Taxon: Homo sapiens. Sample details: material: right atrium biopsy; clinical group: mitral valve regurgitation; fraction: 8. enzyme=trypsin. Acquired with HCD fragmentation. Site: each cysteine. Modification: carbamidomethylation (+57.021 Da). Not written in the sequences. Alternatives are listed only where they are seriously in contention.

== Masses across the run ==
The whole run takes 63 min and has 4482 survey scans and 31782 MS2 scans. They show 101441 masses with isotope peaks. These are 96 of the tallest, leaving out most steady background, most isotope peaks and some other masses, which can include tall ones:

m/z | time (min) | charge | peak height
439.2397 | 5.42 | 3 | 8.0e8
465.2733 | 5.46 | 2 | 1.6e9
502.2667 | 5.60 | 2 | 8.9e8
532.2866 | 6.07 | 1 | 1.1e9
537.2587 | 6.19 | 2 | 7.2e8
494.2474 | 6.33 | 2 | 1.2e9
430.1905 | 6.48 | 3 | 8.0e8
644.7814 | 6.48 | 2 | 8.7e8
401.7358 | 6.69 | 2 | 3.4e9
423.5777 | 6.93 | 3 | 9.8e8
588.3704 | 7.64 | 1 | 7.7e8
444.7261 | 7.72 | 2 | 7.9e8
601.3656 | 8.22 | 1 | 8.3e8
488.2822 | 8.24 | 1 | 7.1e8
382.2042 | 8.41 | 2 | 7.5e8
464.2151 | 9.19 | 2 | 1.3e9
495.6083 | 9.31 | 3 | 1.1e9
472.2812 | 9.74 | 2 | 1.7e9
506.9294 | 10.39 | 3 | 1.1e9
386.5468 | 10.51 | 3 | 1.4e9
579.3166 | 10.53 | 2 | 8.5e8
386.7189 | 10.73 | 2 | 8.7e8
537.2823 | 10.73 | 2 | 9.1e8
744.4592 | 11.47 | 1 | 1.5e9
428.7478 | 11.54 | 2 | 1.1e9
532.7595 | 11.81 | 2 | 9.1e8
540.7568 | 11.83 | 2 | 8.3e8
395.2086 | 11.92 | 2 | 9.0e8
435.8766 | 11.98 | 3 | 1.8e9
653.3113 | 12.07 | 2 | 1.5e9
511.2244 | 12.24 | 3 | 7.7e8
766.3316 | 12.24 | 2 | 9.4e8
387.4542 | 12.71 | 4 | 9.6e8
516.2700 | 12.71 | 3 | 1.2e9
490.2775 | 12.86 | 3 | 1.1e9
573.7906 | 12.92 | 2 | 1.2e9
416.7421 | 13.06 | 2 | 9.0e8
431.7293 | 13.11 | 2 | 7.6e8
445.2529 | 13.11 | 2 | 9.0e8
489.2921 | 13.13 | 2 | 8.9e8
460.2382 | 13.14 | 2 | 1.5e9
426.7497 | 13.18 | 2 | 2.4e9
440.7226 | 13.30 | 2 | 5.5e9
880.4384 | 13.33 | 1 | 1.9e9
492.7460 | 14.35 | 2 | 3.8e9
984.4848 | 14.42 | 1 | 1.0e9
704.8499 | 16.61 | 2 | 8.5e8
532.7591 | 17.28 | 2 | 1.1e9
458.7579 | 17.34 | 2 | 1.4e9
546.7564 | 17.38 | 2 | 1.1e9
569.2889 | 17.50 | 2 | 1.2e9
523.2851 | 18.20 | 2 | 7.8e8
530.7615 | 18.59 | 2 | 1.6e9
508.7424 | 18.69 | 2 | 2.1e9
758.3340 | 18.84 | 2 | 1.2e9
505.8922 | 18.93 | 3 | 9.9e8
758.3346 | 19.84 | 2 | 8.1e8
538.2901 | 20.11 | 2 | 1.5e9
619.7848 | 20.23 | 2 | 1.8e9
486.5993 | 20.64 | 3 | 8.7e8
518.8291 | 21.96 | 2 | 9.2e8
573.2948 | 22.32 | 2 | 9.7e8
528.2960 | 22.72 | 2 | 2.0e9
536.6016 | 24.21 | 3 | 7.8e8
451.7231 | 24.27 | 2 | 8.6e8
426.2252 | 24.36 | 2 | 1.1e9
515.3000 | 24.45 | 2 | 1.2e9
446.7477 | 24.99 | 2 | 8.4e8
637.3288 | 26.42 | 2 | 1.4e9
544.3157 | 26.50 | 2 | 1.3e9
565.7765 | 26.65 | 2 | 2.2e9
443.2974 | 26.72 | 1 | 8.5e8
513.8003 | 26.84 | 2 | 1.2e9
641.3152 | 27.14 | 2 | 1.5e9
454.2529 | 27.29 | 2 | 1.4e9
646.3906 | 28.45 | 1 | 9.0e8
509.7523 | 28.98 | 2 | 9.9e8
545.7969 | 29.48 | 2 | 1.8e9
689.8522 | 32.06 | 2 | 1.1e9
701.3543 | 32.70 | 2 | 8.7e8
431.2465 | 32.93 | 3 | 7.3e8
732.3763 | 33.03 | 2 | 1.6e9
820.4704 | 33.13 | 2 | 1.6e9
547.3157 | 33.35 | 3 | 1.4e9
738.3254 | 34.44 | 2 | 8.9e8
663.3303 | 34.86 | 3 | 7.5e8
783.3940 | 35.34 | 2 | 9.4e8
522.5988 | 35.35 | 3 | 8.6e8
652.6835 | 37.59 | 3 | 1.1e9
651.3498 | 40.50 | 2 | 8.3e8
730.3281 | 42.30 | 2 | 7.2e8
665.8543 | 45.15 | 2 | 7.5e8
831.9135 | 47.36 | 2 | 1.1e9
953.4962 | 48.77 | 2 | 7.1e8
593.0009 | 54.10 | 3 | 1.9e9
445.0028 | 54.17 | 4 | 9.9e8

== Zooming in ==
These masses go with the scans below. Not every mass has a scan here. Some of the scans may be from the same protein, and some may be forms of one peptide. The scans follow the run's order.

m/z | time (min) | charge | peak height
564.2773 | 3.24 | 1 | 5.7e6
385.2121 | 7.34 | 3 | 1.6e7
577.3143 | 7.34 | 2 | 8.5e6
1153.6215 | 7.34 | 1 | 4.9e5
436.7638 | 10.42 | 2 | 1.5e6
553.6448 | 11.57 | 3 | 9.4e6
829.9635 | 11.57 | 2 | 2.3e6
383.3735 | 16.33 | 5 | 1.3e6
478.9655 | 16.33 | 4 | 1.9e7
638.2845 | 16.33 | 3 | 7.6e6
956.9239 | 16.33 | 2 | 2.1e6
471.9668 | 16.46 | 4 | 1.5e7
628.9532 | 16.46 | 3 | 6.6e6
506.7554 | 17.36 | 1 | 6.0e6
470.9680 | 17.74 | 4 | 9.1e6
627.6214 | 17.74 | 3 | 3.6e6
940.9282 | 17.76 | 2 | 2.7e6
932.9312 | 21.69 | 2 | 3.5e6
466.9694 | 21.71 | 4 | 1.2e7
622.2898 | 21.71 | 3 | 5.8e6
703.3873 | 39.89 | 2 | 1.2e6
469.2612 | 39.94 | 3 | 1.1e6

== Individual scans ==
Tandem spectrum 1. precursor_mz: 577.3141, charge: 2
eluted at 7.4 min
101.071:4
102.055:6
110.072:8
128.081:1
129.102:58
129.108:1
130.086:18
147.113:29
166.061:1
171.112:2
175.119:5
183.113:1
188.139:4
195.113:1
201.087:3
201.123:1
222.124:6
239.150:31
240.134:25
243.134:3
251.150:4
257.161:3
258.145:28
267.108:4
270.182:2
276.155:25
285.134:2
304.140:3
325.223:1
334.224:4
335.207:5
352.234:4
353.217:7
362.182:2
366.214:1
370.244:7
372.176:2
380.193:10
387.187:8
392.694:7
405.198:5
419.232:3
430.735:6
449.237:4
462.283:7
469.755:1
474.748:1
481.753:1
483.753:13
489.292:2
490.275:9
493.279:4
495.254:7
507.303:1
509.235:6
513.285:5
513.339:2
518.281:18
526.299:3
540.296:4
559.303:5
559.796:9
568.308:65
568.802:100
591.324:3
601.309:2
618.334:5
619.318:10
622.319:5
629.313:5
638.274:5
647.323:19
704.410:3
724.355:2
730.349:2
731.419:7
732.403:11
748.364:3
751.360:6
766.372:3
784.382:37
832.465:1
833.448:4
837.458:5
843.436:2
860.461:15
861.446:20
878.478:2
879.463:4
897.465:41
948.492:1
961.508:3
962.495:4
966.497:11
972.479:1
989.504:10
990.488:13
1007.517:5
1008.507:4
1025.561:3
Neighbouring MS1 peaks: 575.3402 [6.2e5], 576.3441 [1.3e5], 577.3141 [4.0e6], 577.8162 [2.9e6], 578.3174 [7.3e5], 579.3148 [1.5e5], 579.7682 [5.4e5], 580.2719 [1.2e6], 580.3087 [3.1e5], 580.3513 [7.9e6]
Peak identities: {"147.113": "y1", "276.155": "y2", "405.198": "y3", "647.323": "y5", "784.382": "y6", "392.694": "y6 2+", "370.244": "b3", "507.303": "b4", "878.478": "b7", "1007.517": "b8", "129.102": "y1-H2O", "130.086": "y1-NH3", "258.145": "y2-H2O", "387.187": "y3-H2O", "629.313": "y5-H2O", "766.372": "y6-H2O", "352.234": "b3-H2O", "353.217": "b3-NH3", "489.292": "b4-H2O", "490.275": "b4-NH3", "731.419": "b6-H2O", "732.403": "b6-NH3", "366.214": "b6-H2O 2+", "860.461": "b7-H2O", "861.446": "b7-NH3", "430.735": "b7-H2O 2+", "989.504": "b8-H2O", "990.488": "b8-NH3", "495.254": "b8-H2O 2+", "568.308": "prec-H2O 2+", "568.802": "prec-NH3 2+", "243.134": "internal LE", "251.150": "internal HL", "257.161": "internal KQ", "362.182": "internal HLE-H2O", "372.176": "internal LEE", "380.193": "internal HLE", "509.235": "internal HLEE", "101.071": "Q immonium", "102.055": "E immonium", "110.072": "H immonium"}
Suggested sequence: LKQHLEEEK
Certainty: 0.85
Other possibilities: LKQHELEEK (0.15)
Protein: Cell cycle progression protein 1 (CCPG1, Q9ULG6)

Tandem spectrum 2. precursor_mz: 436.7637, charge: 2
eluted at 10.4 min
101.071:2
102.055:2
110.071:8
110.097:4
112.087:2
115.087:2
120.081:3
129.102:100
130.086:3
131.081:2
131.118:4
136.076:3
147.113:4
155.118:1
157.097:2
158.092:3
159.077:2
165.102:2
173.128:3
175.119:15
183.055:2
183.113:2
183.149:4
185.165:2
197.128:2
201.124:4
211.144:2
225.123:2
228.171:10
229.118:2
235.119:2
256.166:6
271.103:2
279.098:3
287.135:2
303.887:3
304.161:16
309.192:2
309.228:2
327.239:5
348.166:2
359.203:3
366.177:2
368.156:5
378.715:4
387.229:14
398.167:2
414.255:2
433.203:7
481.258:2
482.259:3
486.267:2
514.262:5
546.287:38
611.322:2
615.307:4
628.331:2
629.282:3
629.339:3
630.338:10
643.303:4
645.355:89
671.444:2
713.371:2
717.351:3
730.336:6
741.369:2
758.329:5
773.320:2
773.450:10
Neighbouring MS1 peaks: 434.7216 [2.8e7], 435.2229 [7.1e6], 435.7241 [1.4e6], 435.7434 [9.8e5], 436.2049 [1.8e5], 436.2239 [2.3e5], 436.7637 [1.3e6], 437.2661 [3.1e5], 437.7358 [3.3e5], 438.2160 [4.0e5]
Peak identities: {"175.119": "y1", "304.161": "y2", "433.203": "y3", "546.287": "y4", "645.355": "y5", "773.450": "y6", "387.229": "y6 2+", "228.171": "b2", "327.239": "b3", "158.092": "y1-NH3", "287.135": "y2-NH3", "628.331": "y5-NH3", "378.715": "y6-NH3 2+", "211.144": "b2-NH3", "309.228": "b3-H2O", "102.055": "E immonium", "112.087": "R-NH3 immonium"}
Suggested sequence: VKVLEER
Certainty: 0.99
Other possibilities: n/a
Protein: Nuclear mitotic apparatus protein 1 (NUMA1, Q14980)

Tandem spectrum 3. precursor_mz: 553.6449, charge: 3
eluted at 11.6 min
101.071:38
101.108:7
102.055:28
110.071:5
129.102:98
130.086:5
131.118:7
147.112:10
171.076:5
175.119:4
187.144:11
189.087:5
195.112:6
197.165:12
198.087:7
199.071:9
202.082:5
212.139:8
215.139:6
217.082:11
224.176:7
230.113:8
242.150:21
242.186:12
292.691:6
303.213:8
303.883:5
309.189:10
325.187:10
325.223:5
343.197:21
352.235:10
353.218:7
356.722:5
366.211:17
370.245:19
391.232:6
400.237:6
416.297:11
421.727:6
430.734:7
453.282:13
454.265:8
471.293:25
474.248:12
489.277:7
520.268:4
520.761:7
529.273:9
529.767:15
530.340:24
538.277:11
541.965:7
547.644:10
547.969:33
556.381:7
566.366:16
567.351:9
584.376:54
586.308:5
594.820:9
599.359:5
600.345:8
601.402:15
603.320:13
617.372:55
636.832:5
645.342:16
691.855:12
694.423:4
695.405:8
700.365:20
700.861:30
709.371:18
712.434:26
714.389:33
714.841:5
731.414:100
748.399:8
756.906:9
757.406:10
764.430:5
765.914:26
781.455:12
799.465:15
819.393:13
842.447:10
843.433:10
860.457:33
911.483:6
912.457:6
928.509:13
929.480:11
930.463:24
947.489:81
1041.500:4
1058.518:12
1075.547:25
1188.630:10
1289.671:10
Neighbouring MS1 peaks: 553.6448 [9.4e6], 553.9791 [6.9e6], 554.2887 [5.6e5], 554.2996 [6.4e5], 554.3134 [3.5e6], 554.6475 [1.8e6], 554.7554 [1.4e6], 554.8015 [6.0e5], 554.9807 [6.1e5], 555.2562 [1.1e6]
Peak identities: {"147.112": "y1", "303.213": "y2", "416.297": "y3", "530.340": "y4", "617.372": "y5", "309.189": "y5 2+", "731.414": "y6", "366.211": "y6 2+", "860.457": "y7", "430.734": "y7 2+", "947.489": "y8", "474.248": "y8 2+", "1075.547": "y9", "538.277": "y9 2+", "1188.630": "y10", "594.820": "y10 2+", "1289.671": "y11", "645.342": "y11 2+", "709.371": "y12 2+", "765.914": "y13 2+", "242.186": "b2", "370.245": "b3", "471.293": "b4", "584.376": "b5", "292.691": "b5 2+", "712.434": "b6", "356.722": "b6 2+", "799.465": "b7", "400.237": "b7 2+", "928.509": "b8", "756.906": "b13 2+", "129.102": "y1-H2O", "130.086": "y1-NH3", "599.359": "y5-H2O", "600.345": "y5-NH3", "714.389": "y6-NH3", "842.447": "y7-H2O", "843.433": "y7-NH3", "421.727": "y7-H2O 2+", "929.480": "y8-H2O", "930.463": "y8-NH3", "1058.518": "y9-NH3", "529.273": "y9-H2O 2+", "529.767": "y9-NH3 2+", "586.308": "y10-NH3 2+", "636.832": "y11-NH3 2+", "700.365": "y12-H2O 2+", "700.861": "y12-NH3 2+", "757.406": "y13-NH3 2+", "224.176": "b2-H2O", "352.235": "b3-H2O", "353.218": "b3-NH3", "453.282": "b4-H2O", "454.265": "b4-NH3", "566.366": "b5-H2O", "567.351": "b5-NH3", "694.423": "b6-H2O", "695.405": "b6-NH3", "781.455": "b7-H2O", "391.232": "b7-H2O 2+", "911.483": "b8-NH3", "748.399": "b13-NH3 2+", "101.108": "a1", "556.381": "a5", "547.644": "prec-H2O 3+", "547.969": "prec-NH3 3+", "187.144": "internal TL-CO", "189.087": "internal SE-CO", "199.071": "internal SE-H2O", "202.082": "internal NS", "215.139": "internal TL", "217.082": "internal SE", "230.113": "internal QT", "242.150": "internal LQ", "325.187": "internal LQT-H2O", "343.197": "internal LQT", "101.071": "Q immonium", "102.055": "E immonium"}
Suggested sequence: KLQTLQSENSNLRK
Certainty: 0.99
Other possibilities: n/a
Protein: ARF GTPase-activating protein GIT2 (GIT2, Q14161)

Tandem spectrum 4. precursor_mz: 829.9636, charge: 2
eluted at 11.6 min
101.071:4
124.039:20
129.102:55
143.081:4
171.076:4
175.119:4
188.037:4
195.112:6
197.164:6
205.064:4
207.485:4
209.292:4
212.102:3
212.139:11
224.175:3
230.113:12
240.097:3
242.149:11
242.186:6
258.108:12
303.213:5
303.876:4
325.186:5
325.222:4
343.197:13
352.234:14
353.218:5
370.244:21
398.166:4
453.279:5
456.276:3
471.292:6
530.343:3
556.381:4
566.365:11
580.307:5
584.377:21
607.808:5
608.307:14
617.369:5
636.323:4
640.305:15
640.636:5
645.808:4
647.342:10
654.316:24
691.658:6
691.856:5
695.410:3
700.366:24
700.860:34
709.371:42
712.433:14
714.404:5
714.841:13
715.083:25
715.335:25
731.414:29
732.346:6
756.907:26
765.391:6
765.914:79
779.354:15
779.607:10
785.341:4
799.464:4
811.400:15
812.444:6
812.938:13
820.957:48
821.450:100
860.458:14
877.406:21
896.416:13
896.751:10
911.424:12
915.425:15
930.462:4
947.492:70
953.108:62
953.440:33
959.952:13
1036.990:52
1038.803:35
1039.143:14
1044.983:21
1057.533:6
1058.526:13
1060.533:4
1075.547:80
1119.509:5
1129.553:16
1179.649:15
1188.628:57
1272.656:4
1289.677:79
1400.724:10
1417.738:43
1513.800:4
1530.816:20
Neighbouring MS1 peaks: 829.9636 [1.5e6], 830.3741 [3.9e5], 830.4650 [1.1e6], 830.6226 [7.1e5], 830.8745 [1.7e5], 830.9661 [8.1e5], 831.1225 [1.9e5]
The same neutral mass as scan 3, in a different charge state and at about the same time. Shared peaks include that scan's y6, y7, y8, y9, y10, y11, y12 2+ and y13 2+.
Peak identities: {"303.213": "y2", "530.343": "y4", "617.369": "y5", "731.414": "y6", "860.458": "y7", "947.492": "y8", "1075.547": "y9", "1188.628": "y10", "1289.677": "y11", "1417.738": "y12", "709.371": "y12 2+", "1530.816": "y13", "765.914": "y13 2+", "242.186": "b2", "370.244": "b3", "471.292": "b4", "584.377": "b5", "712.433": "b6", "799.464": "b7", "756.907": "b13 2+", "129.102": "y1-H2O", "930.462": "y8-NH3", "1057.533": "y9-H2O", "1058.526": "y9-NH3", "1272.656": "y11-NH3", "700.366": "y12-H2O 2+", "700.860": "y12-NH3 2+", "1513.800": "y13-NH3", "224.175": "b2-H2O", "352.234": "b3-H2O", "353.218": "b3-NH3", "453.279": "b4-H2O", "566.365": "b5-H2O", "695.410": "b6-NH3", "556.381": "a5", "820.957": "prec-H2O 2+", "821.450": "prec-NH3 2+", "212.102": "internal QT-H2O", "230.113": "internal QT", "242.149": "internal LQ", "325.186": "internal LQT-H2O", "343.197": "internal LQT", "101.071": "Q immonium"}
Suggested sequence: KLQTLQSENSNLRK
Certainty: 0.99
Other possibilities: n/a
Protein: ARF GTPase-activating protein GIT2 (GIT2, Q14161)

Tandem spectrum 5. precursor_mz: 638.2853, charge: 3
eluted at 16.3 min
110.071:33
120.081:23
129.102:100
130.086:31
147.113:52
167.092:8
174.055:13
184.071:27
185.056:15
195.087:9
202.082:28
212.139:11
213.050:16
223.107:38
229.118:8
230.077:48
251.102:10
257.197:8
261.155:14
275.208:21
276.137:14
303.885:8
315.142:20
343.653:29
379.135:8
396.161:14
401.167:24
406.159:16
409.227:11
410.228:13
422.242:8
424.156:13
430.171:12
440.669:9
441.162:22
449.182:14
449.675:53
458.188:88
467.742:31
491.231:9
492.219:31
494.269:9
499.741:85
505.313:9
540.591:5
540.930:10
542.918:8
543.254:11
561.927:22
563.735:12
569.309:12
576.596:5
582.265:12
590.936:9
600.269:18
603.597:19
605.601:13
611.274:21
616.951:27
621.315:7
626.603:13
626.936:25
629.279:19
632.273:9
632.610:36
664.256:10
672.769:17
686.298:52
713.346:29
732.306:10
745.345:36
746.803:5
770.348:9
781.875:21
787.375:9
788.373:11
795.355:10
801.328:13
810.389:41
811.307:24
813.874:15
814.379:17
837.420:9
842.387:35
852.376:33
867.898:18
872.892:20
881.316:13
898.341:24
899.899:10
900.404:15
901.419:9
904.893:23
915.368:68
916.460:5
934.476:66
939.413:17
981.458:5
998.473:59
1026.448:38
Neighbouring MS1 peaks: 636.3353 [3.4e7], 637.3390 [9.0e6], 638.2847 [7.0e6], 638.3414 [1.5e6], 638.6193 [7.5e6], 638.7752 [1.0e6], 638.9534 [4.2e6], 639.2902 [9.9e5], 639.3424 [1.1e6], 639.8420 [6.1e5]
Peak identities: {"147.113": "y1", "275.208": "y2", "422.242": "y3", "569.309": "y4", "787.375": "y5", "901.419": "y6", "998.473": "y7", "499.741": "y7 2+", "745.345": "y11 2+", "813.874": "y12 2+", "542.918": "y12 3+", "842.387": "y13 2+", "561.927": "y13 3+", "899.899": "y14 2+", "600.269": "y14 3+", "230.077": "b2", "424.156": "b4", "915.368": "b8", "458.188": "b8 2+", "563.735": "b10 2+", "672.769": "b11 2+", "129.102": "y1-H2O", "130.086": "y1-NH3", "257.197": "y2-H2O", "505.313": "y4-CH4SO", "770.348": "y5-NH3", "837.420": "y6-CH4SO", "934.476": "y7-CH4SO", "467.742": "y7-CH4SO 2+", "491.231": "y7-NH3 2+", "713.346": "y11-CH4SO 2+", "781.875": "y12-CH4SO 2+", "810.389": "y13-CH4SO 2+", "867.898": "y14-CH4SO 2+", "213.050": "b2-NH3", "898.341": "b8-NH3", "449.182": "b8-H2O 2+", "449.675": "b8-NH3 2+", "664.256": "b11-NH3 2+", "811.307": "b13-NH3 2+", "202.082": "a2", "396.161": "a4", "616.951": "prec-CH4SO 3+", "632.273": "prec-H2O 3+", "632.610": "prec-NH3 3+", "167.092": "internal GH-CO", "195.087": "internal GH", "276.137": "internal M[+15.9949]K", "430.171": "internal PNW[+31.9898]", "492.219": "internal YRGD", "110.071": "H immonium", "120.081": "F immonium", "543.254": "y12 3+ 13C", "814.379": "y12 2+ 13C", "900.404": "y14 2+ 13C"}
Suggested sequence: NDGHYRGDPNW[+31.9898]FM[+15.9949]KK
Certainty: 0.90
Other possibilities: n/a
Protein: Transgelin (TAGLN, Q01995)

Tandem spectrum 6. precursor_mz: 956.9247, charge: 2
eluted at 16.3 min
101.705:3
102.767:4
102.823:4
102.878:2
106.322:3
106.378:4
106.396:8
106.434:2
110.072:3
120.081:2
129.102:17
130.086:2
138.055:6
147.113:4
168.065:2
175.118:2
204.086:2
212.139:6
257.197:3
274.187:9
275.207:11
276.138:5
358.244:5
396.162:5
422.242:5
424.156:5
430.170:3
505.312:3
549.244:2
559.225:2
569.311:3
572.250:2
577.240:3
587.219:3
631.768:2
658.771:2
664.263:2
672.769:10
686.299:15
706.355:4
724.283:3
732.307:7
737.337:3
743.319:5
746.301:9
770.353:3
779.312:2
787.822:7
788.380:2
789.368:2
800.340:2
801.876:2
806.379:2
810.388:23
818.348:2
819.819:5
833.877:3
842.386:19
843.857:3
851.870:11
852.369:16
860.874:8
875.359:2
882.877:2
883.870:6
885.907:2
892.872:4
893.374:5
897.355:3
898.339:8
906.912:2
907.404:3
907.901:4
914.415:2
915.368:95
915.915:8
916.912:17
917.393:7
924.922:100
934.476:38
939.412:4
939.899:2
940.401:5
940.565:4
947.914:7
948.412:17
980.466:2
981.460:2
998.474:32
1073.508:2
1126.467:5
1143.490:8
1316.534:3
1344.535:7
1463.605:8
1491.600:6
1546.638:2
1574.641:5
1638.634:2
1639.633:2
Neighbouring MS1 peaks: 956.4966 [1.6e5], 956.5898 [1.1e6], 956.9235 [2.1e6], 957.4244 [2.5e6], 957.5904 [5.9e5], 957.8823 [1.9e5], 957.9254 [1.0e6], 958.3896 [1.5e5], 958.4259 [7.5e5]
Same neutral mass as scan 5, at another charge and at about the same time. The peaks in common include that scan's b8, b11 2+, y1, y2, y3, y4, y7 and y13 2+.
Peak identities: {"147.113": "y1", "275.207": "y2", "422.242": "y3", "569.311": "y4", "998.474": "y7", "842.386": "y13 2+", "424.156": "b4", "587.219": "b5", "743.319": "b6", "800.340": "b7", "915.368": "b8", "1126.467": "b10", "1344.535": "b11", "672.769": "b11 2+", "1491.600": "b12", "746.301": "b12 2+", "1638.634": "b13", "819.819": "b13 2+", "883.870": "b14 2+", "129.102": "y1-H2O", "130.086": "y1-NH3", "257.197": "y2-H2O", "358.244": "y3-CH4SO", "505.312": "y4-CH4SO", "770.353": "y5-NH3", "934.476": "y7-CH4SO", "810.388": "y13-CH4SO 2+", "833.877": "y13-NH3 2+", "897.355": "b8-H2O", "898.339": "b8-NH3", "1574.641": "b13-CH4SO", "875.359": "b14-NH3 2+", "396.162": "a4", "559.225": "a5", "1316.534": "a11", "1463.605": "a12", "924.922": "prec-CH4SO 2+", "947.914": "prec-H2O 2+", "948.412": "prec-NH3 2+", "430.170": "internal PNW[+31.9898]", "577.240": "internal PNW[+31.9898]F", "852.369": "internal PNW[+31.9898]FM[+15.9949]K", "110.072": "H immonium", "120.081": "F immonium", "1639.633": "b13 13C"}
Suggested sequence: NDGHYRGDPNW[+31.9898]FM[+15.9949]KK
Certainty: 0.90
Other possibilities: n/a
Protein: Transgelin (TAGLN, Q01995)

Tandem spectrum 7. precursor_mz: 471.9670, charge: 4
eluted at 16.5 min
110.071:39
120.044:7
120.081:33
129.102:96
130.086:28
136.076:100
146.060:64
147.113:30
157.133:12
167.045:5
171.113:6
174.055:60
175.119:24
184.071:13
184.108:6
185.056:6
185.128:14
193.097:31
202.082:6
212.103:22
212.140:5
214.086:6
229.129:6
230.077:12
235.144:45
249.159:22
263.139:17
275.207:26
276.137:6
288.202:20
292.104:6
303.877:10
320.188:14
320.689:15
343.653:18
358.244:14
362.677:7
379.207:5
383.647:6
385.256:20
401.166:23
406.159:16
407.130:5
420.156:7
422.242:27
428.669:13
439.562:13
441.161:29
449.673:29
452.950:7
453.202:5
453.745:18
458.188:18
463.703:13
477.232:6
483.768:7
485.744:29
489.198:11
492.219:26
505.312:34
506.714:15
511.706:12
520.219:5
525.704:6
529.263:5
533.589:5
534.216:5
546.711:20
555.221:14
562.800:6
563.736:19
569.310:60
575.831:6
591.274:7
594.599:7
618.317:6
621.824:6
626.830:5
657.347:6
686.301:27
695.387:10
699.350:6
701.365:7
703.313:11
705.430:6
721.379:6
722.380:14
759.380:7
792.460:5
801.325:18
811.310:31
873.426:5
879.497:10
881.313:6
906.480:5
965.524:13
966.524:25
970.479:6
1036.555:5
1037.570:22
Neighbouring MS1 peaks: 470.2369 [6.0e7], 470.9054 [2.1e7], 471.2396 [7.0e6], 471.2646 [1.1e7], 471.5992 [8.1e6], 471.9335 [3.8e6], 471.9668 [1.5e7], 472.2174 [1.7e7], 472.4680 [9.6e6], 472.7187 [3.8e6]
Compared with scan 5, the neutral mass is about 28.00 Da lighter. Recurring here: that scan's b2, b8 2+, b10 2+, y1, y2, y3 and y4. Shifted by that mass, divided by the ion's charge: scan 5's y5 to 759.380, y6 to 873.426, y7 to 970.479, y7 2+ to 485.744, y12 3+ to 533.589.
Peak identities: {"147.113": "y1", "275.207": "y2", "422.242": "y3", "569.310": "y4", "759.380": "y5", "873.426": "y6", "970.479": "y7", "485.744": "y7 2+", "533.589": "y12 3+", "230.077": "b2", "458.188": "b8 2+", "506.714": "b9 2+", "563.736": "b10 2+", "129.102": "y1-H2O", "130.086": "y1-NH3", "358.244": "y3-CH4SO", "505.312": "y4-CH4SO", "695.387": "y5-CH4SO", "906.480": "y7-CH4SO", "453.745": "y7-CH4SO 2+", "477.232": "y7-NH3 2+", "407.130": "b4-NH3", "449.673": "b8-NH3 2+", "555.221": "b10-NH3 2+", "202.082": "a2", "492.219": "internal YRGD", "110.071": "H immonium", "120.081": "F immonium", "136.076": "Y immonium"}
Suggested sequence: NDGHYRGDPNW[+3.9949]FM[+15.9949]KK
Certainty: 0.90
Other possibilities: n/a
Protein: Transgelin (TAGLN, Q01995)

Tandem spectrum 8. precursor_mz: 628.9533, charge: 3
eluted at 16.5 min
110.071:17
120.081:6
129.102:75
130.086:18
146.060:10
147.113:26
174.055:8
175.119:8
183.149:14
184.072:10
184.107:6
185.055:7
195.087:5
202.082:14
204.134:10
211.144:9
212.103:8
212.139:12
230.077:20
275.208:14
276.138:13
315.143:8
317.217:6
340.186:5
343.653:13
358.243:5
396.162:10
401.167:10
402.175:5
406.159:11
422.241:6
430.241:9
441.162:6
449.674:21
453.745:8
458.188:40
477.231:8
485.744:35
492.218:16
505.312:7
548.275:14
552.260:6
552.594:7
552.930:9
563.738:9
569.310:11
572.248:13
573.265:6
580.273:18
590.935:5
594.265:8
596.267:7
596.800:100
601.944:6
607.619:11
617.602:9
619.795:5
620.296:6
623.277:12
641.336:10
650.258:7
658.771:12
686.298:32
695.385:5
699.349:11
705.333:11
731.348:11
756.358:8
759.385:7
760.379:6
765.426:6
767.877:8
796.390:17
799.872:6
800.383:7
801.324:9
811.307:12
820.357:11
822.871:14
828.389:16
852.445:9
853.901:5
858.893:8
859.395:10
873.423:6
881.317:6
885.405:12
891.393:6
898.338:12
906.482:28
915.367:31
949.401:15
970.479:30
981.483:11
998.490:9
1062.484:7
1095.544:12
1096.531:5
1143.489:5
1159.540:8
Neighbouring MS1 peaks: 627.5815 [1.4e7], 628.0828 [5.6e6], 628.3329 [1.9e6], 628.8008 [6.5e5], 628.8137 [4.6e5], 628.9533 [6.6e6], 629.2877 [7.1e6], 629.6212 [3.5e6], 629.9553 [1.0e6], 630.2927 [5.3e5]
Same neutral mass as scan 7, at another charge and at about the same time. The peaks in common include scan 7's y1, y2, y3, y4, y5, y6, y7 and y7 2+.
Peak identities: {"147.113": "y1", "275.208": "y2", "422.241": "y3", "569.310": "y4", "759.385": "y5", "873.423": "y6", "970.479": "y7", "485.744": "y7 2+", "731.348": "y11 2+", "799.872": "y12 2+", "828.389": "y13 2+", "552.594": "y13 3+", "590.935": "y14 3+", "230.077": "b2", "915.367": "b8", "458.188": "b8 2+", "563.738": "b10 2+", "658.771": "b11 2+", "129.102": "y1-H2O", "130.086": "y1-NH3", "358.243": "y3-CH4SO", "505.312": "y4-CH4SO", "695.385": "y5-CH4SO", "906.482": "y7-CH4SO", "453.745": "y7-CH4SO 2+", "477.231": "y7-NH3 2+", "699.349": "y11-CH4SO 2+", "767.877": "y12-CH4SO 2+", "796.390": "y13-CH4SO 2+", "898.338": "b8-NH3", "449.674": "b8-NH3 2+", "650.258": "b11-NH3 2+", "202.082": "a2", "607.619": "prec-CH4SO 3+", "623.277": "prec-NH3 3+", "402.175": "internal PNW[+3.9949]", "492.218": "internal YRGD", "110.071": "H immonium", "120.081": "F immonium", "552.930": "y13 3+ 13C"}
Suggested sequence: NDGHYRGDPNW[+3.9949]FM[+15.9949]KK
Certainty: 0.90
Other possibilities: n/a
Protein: Transgelin (TAGLN, Q01995)

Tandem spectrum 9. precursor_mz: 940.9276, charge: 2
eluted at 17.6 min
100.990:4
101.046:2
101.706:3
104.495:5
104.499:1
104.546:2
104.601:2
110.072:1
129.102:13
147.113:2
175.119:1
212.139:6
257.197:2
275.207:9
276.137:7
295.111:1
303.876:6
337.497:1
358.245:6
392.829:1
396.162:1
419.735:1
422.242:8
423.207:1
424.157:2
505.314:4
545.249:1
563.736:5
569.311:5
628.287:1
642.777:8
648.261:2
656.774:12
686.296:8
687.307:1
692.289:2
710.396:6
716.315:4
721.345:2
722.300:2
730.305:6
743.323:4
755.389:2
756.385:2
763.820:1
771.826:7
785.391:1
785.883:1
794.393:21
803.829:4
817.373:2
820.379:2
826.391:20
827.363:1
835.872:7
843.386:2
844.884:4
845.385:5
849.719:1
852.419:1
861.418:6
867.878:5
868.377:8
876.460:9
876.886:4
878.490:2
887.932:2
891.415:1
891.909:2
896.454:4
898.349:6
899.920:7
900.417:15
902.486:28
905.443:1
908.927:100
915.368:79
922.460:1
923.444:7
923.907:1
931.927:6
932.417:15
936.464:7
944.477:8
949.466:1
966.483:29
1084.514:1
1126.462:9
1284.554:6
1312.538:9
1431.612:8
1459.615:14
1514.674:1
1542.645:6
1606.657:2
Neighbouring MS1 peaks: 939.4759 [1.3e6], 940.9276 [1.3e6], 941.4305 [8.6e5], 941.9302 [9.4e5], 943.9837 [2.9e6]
Relative to scan 8, this peptide measures about 4.00 Da lighter. Shared peaks include that scan's b8, b10 2+, y1, y2, y3 and y4. Moved by the same mass, divided by the ion's charge: that scan's b11 2+ to 656.774, y5 to 755.389, y7 to 966.483, y13 2+ to 826.391.
Peak identities: {"147.113": "y1", "275.207": "y2", "422.242": "y3", "569.311": "y4", "755.389": "y5", "966.483": "y7", "826.391": "y13 2+", "424.157": "b4", "743.323": "b6", "915.368": "b8", "1126.462": "b10", "563.736": "b10 2+", "1312.538": "b11", "656.774": "b11 2+", "1459.615": "b12", "730.305": "b12 2+", "1606.657": "b13", "803.829": "b13 2+", "867.878": "b14 2+", "129.102": "y1-H2O", "257.197": "y2-H2O", "358.245": "y3-CH4SO", "505.314": "y4-CH4SO", "902.486": "y7-CH4SO", "949.466": "y7-NH3", "794.393": "y13-CH4SO 2+", "898.349": "b8-NH3", "648.261": "b11-NH3 2+", "1542.645": "b13-CH4SO", "396.162": "a4", "1284.554": "a11", "1431.612": "a12", "908.927": "prec-CH4SO 2+", "931.927": "prec-H2O 2+", "932.417": "prec-NH3 2+", "423.207": "internal FM[+15.9949]K", "545.249": "internal PNWF", "692.289": "internal PNWFM[+15.9949]", "820.379": "internal PNWFM[+15.9949]K", "110.072": "H immonium", "868.377": "b14 2+ 13C"}
Suggested sequence: NDGHYRGDPNWFM[+15.9949]KK
Certainty: 0.99
Other possibilities: n/a
Protein: Transgelin (TAGLN, Q01995)

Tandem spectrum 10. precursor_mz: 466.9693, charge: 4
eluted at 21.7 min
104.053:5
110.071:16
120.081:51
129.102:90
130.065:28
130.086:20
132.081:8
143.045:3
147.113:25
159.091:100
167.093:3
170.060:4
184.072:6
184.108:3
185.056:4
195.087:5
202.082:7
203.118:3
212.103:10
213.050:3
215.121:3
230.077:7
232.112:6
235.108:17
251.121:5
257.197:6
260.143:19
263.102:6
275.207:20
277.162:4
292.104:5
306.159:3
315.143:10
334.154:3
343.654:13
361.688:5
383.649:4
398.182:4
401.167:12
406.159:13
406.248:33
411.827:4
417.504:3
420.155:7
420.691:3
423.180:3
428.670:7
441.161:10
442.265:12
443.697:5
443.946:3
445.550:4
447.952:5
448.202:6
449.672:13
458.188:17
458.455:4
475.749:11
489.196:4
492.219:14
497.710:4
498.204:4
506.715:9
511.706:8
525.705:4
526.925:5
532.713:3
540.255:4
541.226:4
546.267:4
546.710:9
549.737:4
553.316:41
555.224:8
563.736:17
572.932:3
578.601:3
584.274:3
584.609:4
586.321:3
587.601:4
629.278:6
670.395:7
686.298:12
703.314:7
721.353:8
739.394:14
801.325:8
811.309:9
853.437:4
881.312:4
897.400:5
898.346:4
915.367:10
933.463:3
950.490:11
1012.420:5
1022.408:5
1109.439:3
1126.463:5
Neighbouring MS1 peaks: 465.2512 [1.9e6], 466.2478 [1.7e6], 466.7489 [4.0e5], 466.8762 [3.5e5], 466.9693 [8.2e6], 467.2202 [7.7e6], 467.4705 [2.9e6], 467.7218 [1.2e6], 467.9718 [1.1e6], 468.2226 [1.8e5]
Relative to scan 9, the neutral mass is about 15.99 Da lighter. Shared peaks include that scan's b8, b10, b10 2+, y1 and y2. Moved by the same mass: that scan's y3 to 406.248, y4 to 553.316, y5 to 739.394, y7 to 950.490.
Peak identities: {"147.113": "y1", "275.207": "y2", "406.248": "y3", "553.316": "y4", "277.162": "y4 2+", "739.394": "y5", "853.437": "y6", "950.490": "y7", "475.749": "y7 2+", "721.353": "y11 2+", "526.925": "y12 3+", "584.274": "y14 3+", "230.077": "b2", "915.367": "b8", "458.188": "b8 2+", "1012.420": "b9", "506.715": "b9 2+", "1126.463": "b10", "563.736": "b10 2+", "129.102": "y1-H2O", "130.086": "y1-NH3", "257.197": "y2-H2O", "361.688": "y5-NH3 2+", "933.463": "y7-NH3", "213.050": "b2-NH3", "898.346": "b8-NH3", "449.672": "b8-NH3 2+", "497.710": "b9-H2O 2+", "498.204": "b9-NH3 2+", "1109.439": "b10-NH3", "555.224": "b10-NH3 2+", "202.082": "a2", "167.093": "internal GH-CO", "184.108": "internal PN-CO", "195.087": "internal GH", "212.103": "internal PN", "260.143": "internal MK", "306.159": "internal WF-CO", "334.154": "internal WF", "398.182": "internal PNW", "492.219": "internal YRGD", "104.053": "M immonium", "110.071": "H immonium", "120.081": "F immonium", "159.091": "W immonium", "584.609": "y14 3+ 13C"}
Suggested sequence: NDGHYRGDPNWFMKK
Certainty: 0.99
Other possibilities: n/a
Protein: Transgelin (TAGLN, Q01995)

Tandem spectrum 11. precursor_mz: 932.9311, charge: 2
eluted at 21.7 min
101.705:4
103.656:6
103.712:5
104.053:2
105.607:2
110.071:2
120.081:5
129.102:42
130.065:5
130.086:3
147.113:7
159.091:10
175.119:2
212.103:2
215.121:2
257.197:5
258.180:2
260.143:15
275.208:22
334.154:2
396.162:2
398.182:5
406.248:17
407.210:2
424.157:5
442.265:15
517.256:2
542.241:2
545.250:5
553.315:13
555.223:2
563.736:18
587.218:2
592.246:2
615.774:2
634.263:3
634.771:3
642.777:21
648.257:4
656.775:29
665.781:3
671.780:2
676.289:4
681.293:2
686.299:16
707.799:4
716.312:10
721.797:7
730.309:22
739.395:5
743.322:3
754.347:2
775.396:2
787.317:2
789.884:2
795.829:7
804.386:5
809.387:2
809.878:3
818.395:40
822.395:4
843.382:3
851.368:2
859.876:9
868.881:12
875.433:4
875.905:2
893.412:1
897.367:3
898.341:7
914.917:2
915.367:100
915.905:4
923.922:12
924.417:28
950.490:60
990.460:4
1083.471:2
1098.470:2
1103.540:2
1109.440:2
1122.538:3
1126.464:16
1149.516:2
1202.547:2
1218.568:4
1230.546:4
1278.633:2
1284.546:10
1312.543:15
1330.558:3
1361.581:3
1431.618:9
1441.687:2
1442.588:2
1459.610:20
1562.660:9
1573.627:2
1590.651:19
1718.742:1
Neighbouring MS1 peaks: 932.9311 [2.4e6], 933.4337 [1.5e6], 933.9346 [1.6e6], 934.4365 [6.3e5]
The same neutral mass as scan 10, at another charge and at about the same time. The peaks in common include scan 10's b10, b10 2+, y1, y2, y3, y4, y5 and y7.
Peak identities: {"147.113": "y1", "275.208": "y2", "406.248": "y3", "553.315": "y4", "739.395": "y5", "950.490": "y7", "1122.538": "y9", "1278.633": "y10", "789.884": "y12 2+", "818.395": "y13 2+", "875.905": "y14 2+", "424.157": "b4", "587.218": "b5", "743.322": "b6", "915.367": "b8", "1126.464": "b10", "563.736": "b10 2+", "1312.543": "b11", "656.775": "b11 2+", "1459.610": "b12", "730.309": "b12 2+", "1590.651": "b13", "795.829": "b13 2+", "1718.742": "b14", "859.876": "b14 2+", "129.102": "y1-H2O", "130.086": "y1-NH3", "257.197": "y2-H2O", "258.180": "y2-NH3", "809.387": "y13-H2O 2+", "809.878": "y13-NH3 2+", "898.341": "b8-NH3", "1109.440": "b10-NH3", "555.223": "b10-NH3 2+", "648.257": "b11-NH3 2+", "1442.588": "b12-NH3", "721.797": "b12-NH3 2+", "1573.627": "b13-NH3", "787.317": "b13-NH3 2+", "851.368": "b14-NH3 2+", "396.162": "a4", "1098.470": "a10", "1284.546": "a11", "1431.618": "a12", "1562.660": "a13", "923.922": "prec-H2O 2+", "924.417": "prec-NH3 2+", "212.103": "internal PN", "260.143": "internal MK", "334.154": "internal WF", "398.182": "internal PNW", "407.210": "internal FMK", "545.250": "internal PNWF", "676.289": "internal PNWFM", "804.386": "internal PNWFMK", "104.053": "M immonium", "110.071": "H immonium", "120.081": "F immonium", "159.091": "W immonium"}
Suggested sequence: NDGHYRGDPNWFMKK
Certainty: 0.99
Other possibilities: n/a
Protein: Transgelin (TAGLN, Q01995)

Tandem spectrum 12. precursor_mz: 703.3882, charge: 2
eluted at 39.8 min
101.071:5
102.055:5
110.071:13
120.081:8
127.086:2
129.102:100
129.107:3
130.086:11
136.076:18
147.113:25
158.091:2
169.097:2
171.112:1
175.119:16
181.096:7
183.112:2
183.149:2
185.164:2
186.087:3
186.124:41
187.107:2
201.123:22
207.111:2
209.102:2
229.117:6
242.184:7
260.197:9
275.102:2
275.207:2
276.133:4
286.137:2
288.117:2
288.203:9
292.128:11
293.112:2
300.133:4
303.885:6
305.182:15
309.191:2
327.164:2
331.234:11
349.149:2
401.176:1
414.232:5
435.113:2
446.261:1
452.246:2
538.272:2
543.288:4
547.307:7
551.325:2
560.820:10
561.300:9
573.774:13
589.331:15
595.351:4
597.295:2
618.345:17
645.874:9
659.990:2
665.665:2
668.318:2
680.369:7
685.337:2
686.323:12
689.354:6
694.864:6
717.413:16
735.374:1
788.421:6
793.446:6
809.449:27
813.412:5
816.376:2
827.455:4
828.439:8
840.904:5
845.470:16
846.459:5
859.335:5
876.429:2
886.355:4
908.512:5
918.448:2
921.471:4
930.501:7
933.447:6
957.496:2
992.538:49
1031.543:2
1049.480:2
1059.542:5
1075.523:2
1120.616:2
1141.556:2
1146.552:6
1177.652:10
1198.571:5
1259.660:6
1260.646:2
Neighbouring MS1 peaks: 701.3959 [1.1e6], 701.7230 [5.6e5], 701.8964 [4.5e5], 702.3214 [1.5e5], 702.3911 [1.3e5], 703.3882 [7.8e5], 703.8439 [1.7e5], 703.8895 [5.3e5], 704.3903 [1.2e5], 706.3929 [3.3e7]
Peak identities: {"147.113": "y1", "260.197": "y2", "331.234": "y3", "446.261": "y4", "547.307": "y5", "618.345": "y6", "717.413": "y7", "845.470": "y8", "992.538": "y9", "1120.616": "y10", "560.820": "y10 2+", "1177.652": "y11", "589.331": "y11 2+", "645.874": "y12 2+", "229.117": "b2", "286.137": "b3", "414.232": "b4", "561.300": "b5", "689.354": "b6", "788.421": "b7", "1075.523": "b10", "538.272": "b10 2+", "1259.660": "b12", "129.102": "y1-H2O", "130.086": "y1-NH3", "242.184": "y2-H2O", "827.455": "y8-H2O", "828.439": "y8-NH3", "543.288": "b5-H2O", "201.123": "a2", "694.864": "prec-NH3 2+", "288.117": "internal ATD", "101.071": "Q immonium", "120.081": "F immonium"}
Suggested sequence: DLGKFQVATDALK
Certainty: 0.99
Other possibilities: n/a
Protein: Nuclear mitotic apparatus protein 1 (NUMA1, Q14980)

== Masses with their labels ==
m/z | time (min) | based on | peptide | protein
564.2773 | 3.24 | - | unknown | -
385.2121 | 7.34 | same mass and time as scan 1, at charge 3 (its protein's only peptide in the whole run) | LKQHLEEEK | CCPG1 (rests on one peptide)
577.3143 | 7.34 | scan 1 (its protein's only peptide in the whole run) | LKQHLEEEK | CCPG1 (rests on one peptide)
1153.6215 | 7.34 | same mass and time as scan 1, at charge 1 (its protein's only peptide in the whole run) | LKQHLEEEK | CCPG1 (rests on one peptide)
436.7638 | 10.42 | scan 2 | VKVLEER | NUMA1
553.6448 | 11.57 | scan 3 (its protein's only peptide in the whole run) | KLQTLQSENSNLRK | GIT2 (rests on one peptide)
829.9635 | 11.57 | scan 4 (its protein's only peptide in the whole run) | KLQTLQSENSNLRK | GIT2 (rests on one peptide)
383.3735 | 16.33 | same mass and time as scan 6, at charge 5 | NDGHYRGDPNW[+31.9898]FM[+15.9949]KK | TAGLN
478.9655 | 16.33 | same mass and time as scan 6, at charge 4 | NDGHYRGDPNW[+31.9898]FM[+15.9949]KK | TAGLN
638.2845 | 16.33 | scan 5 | NDGHYRGDPNW[+31.9898]FM[+15.9949]KK | TAGLN
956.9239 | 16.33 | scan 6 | NDGHYRGDPNW[+31.9898]FM[+15.9949]KK | TAGLN
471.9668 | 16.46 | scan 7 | NDGHYRGDPNW[+3.9949]FM[+15.9949]KK | TAGLN
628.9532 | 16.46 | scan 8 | NDGHYRGDPNW[+3.9949]FM[+15.9949]KK | TAGLN
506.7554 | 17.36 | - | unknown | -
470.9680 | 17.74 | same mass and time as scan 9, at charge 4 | NDGHYRGDPNWFM[+15.9949]KK | TAGLN
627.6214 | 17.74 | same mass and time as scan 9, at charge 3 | NDGHYRGDPNWFM[+15.9949]KK | TAGLN
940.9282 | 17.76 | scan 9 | NDGHYRGDPNWFM[+15.9949]KK | TAGLN
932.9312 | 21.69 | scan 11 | NDGHYRGDPNWFMKK | TAGLN
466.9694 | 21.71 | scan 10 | NDGHYRGDPNWFMKK | TAGLN
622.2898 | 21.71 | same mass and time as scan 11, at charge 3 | NDGHYRGDPNWFMKK | TAGLN
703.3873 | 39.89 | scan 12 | DLGKFQVATDALK | NUMA1
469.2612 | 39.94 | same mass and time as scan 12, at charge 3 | DLGKFQVATDALK | NUMA1

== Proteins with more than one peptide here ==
- Scans 2 and 12: 2 peptides of Nuclear mitotic apparatus protein 1 (NUMA1, Q14980). These scans cover residues 1517-1523 and 1696-1708 of its 2115 residues.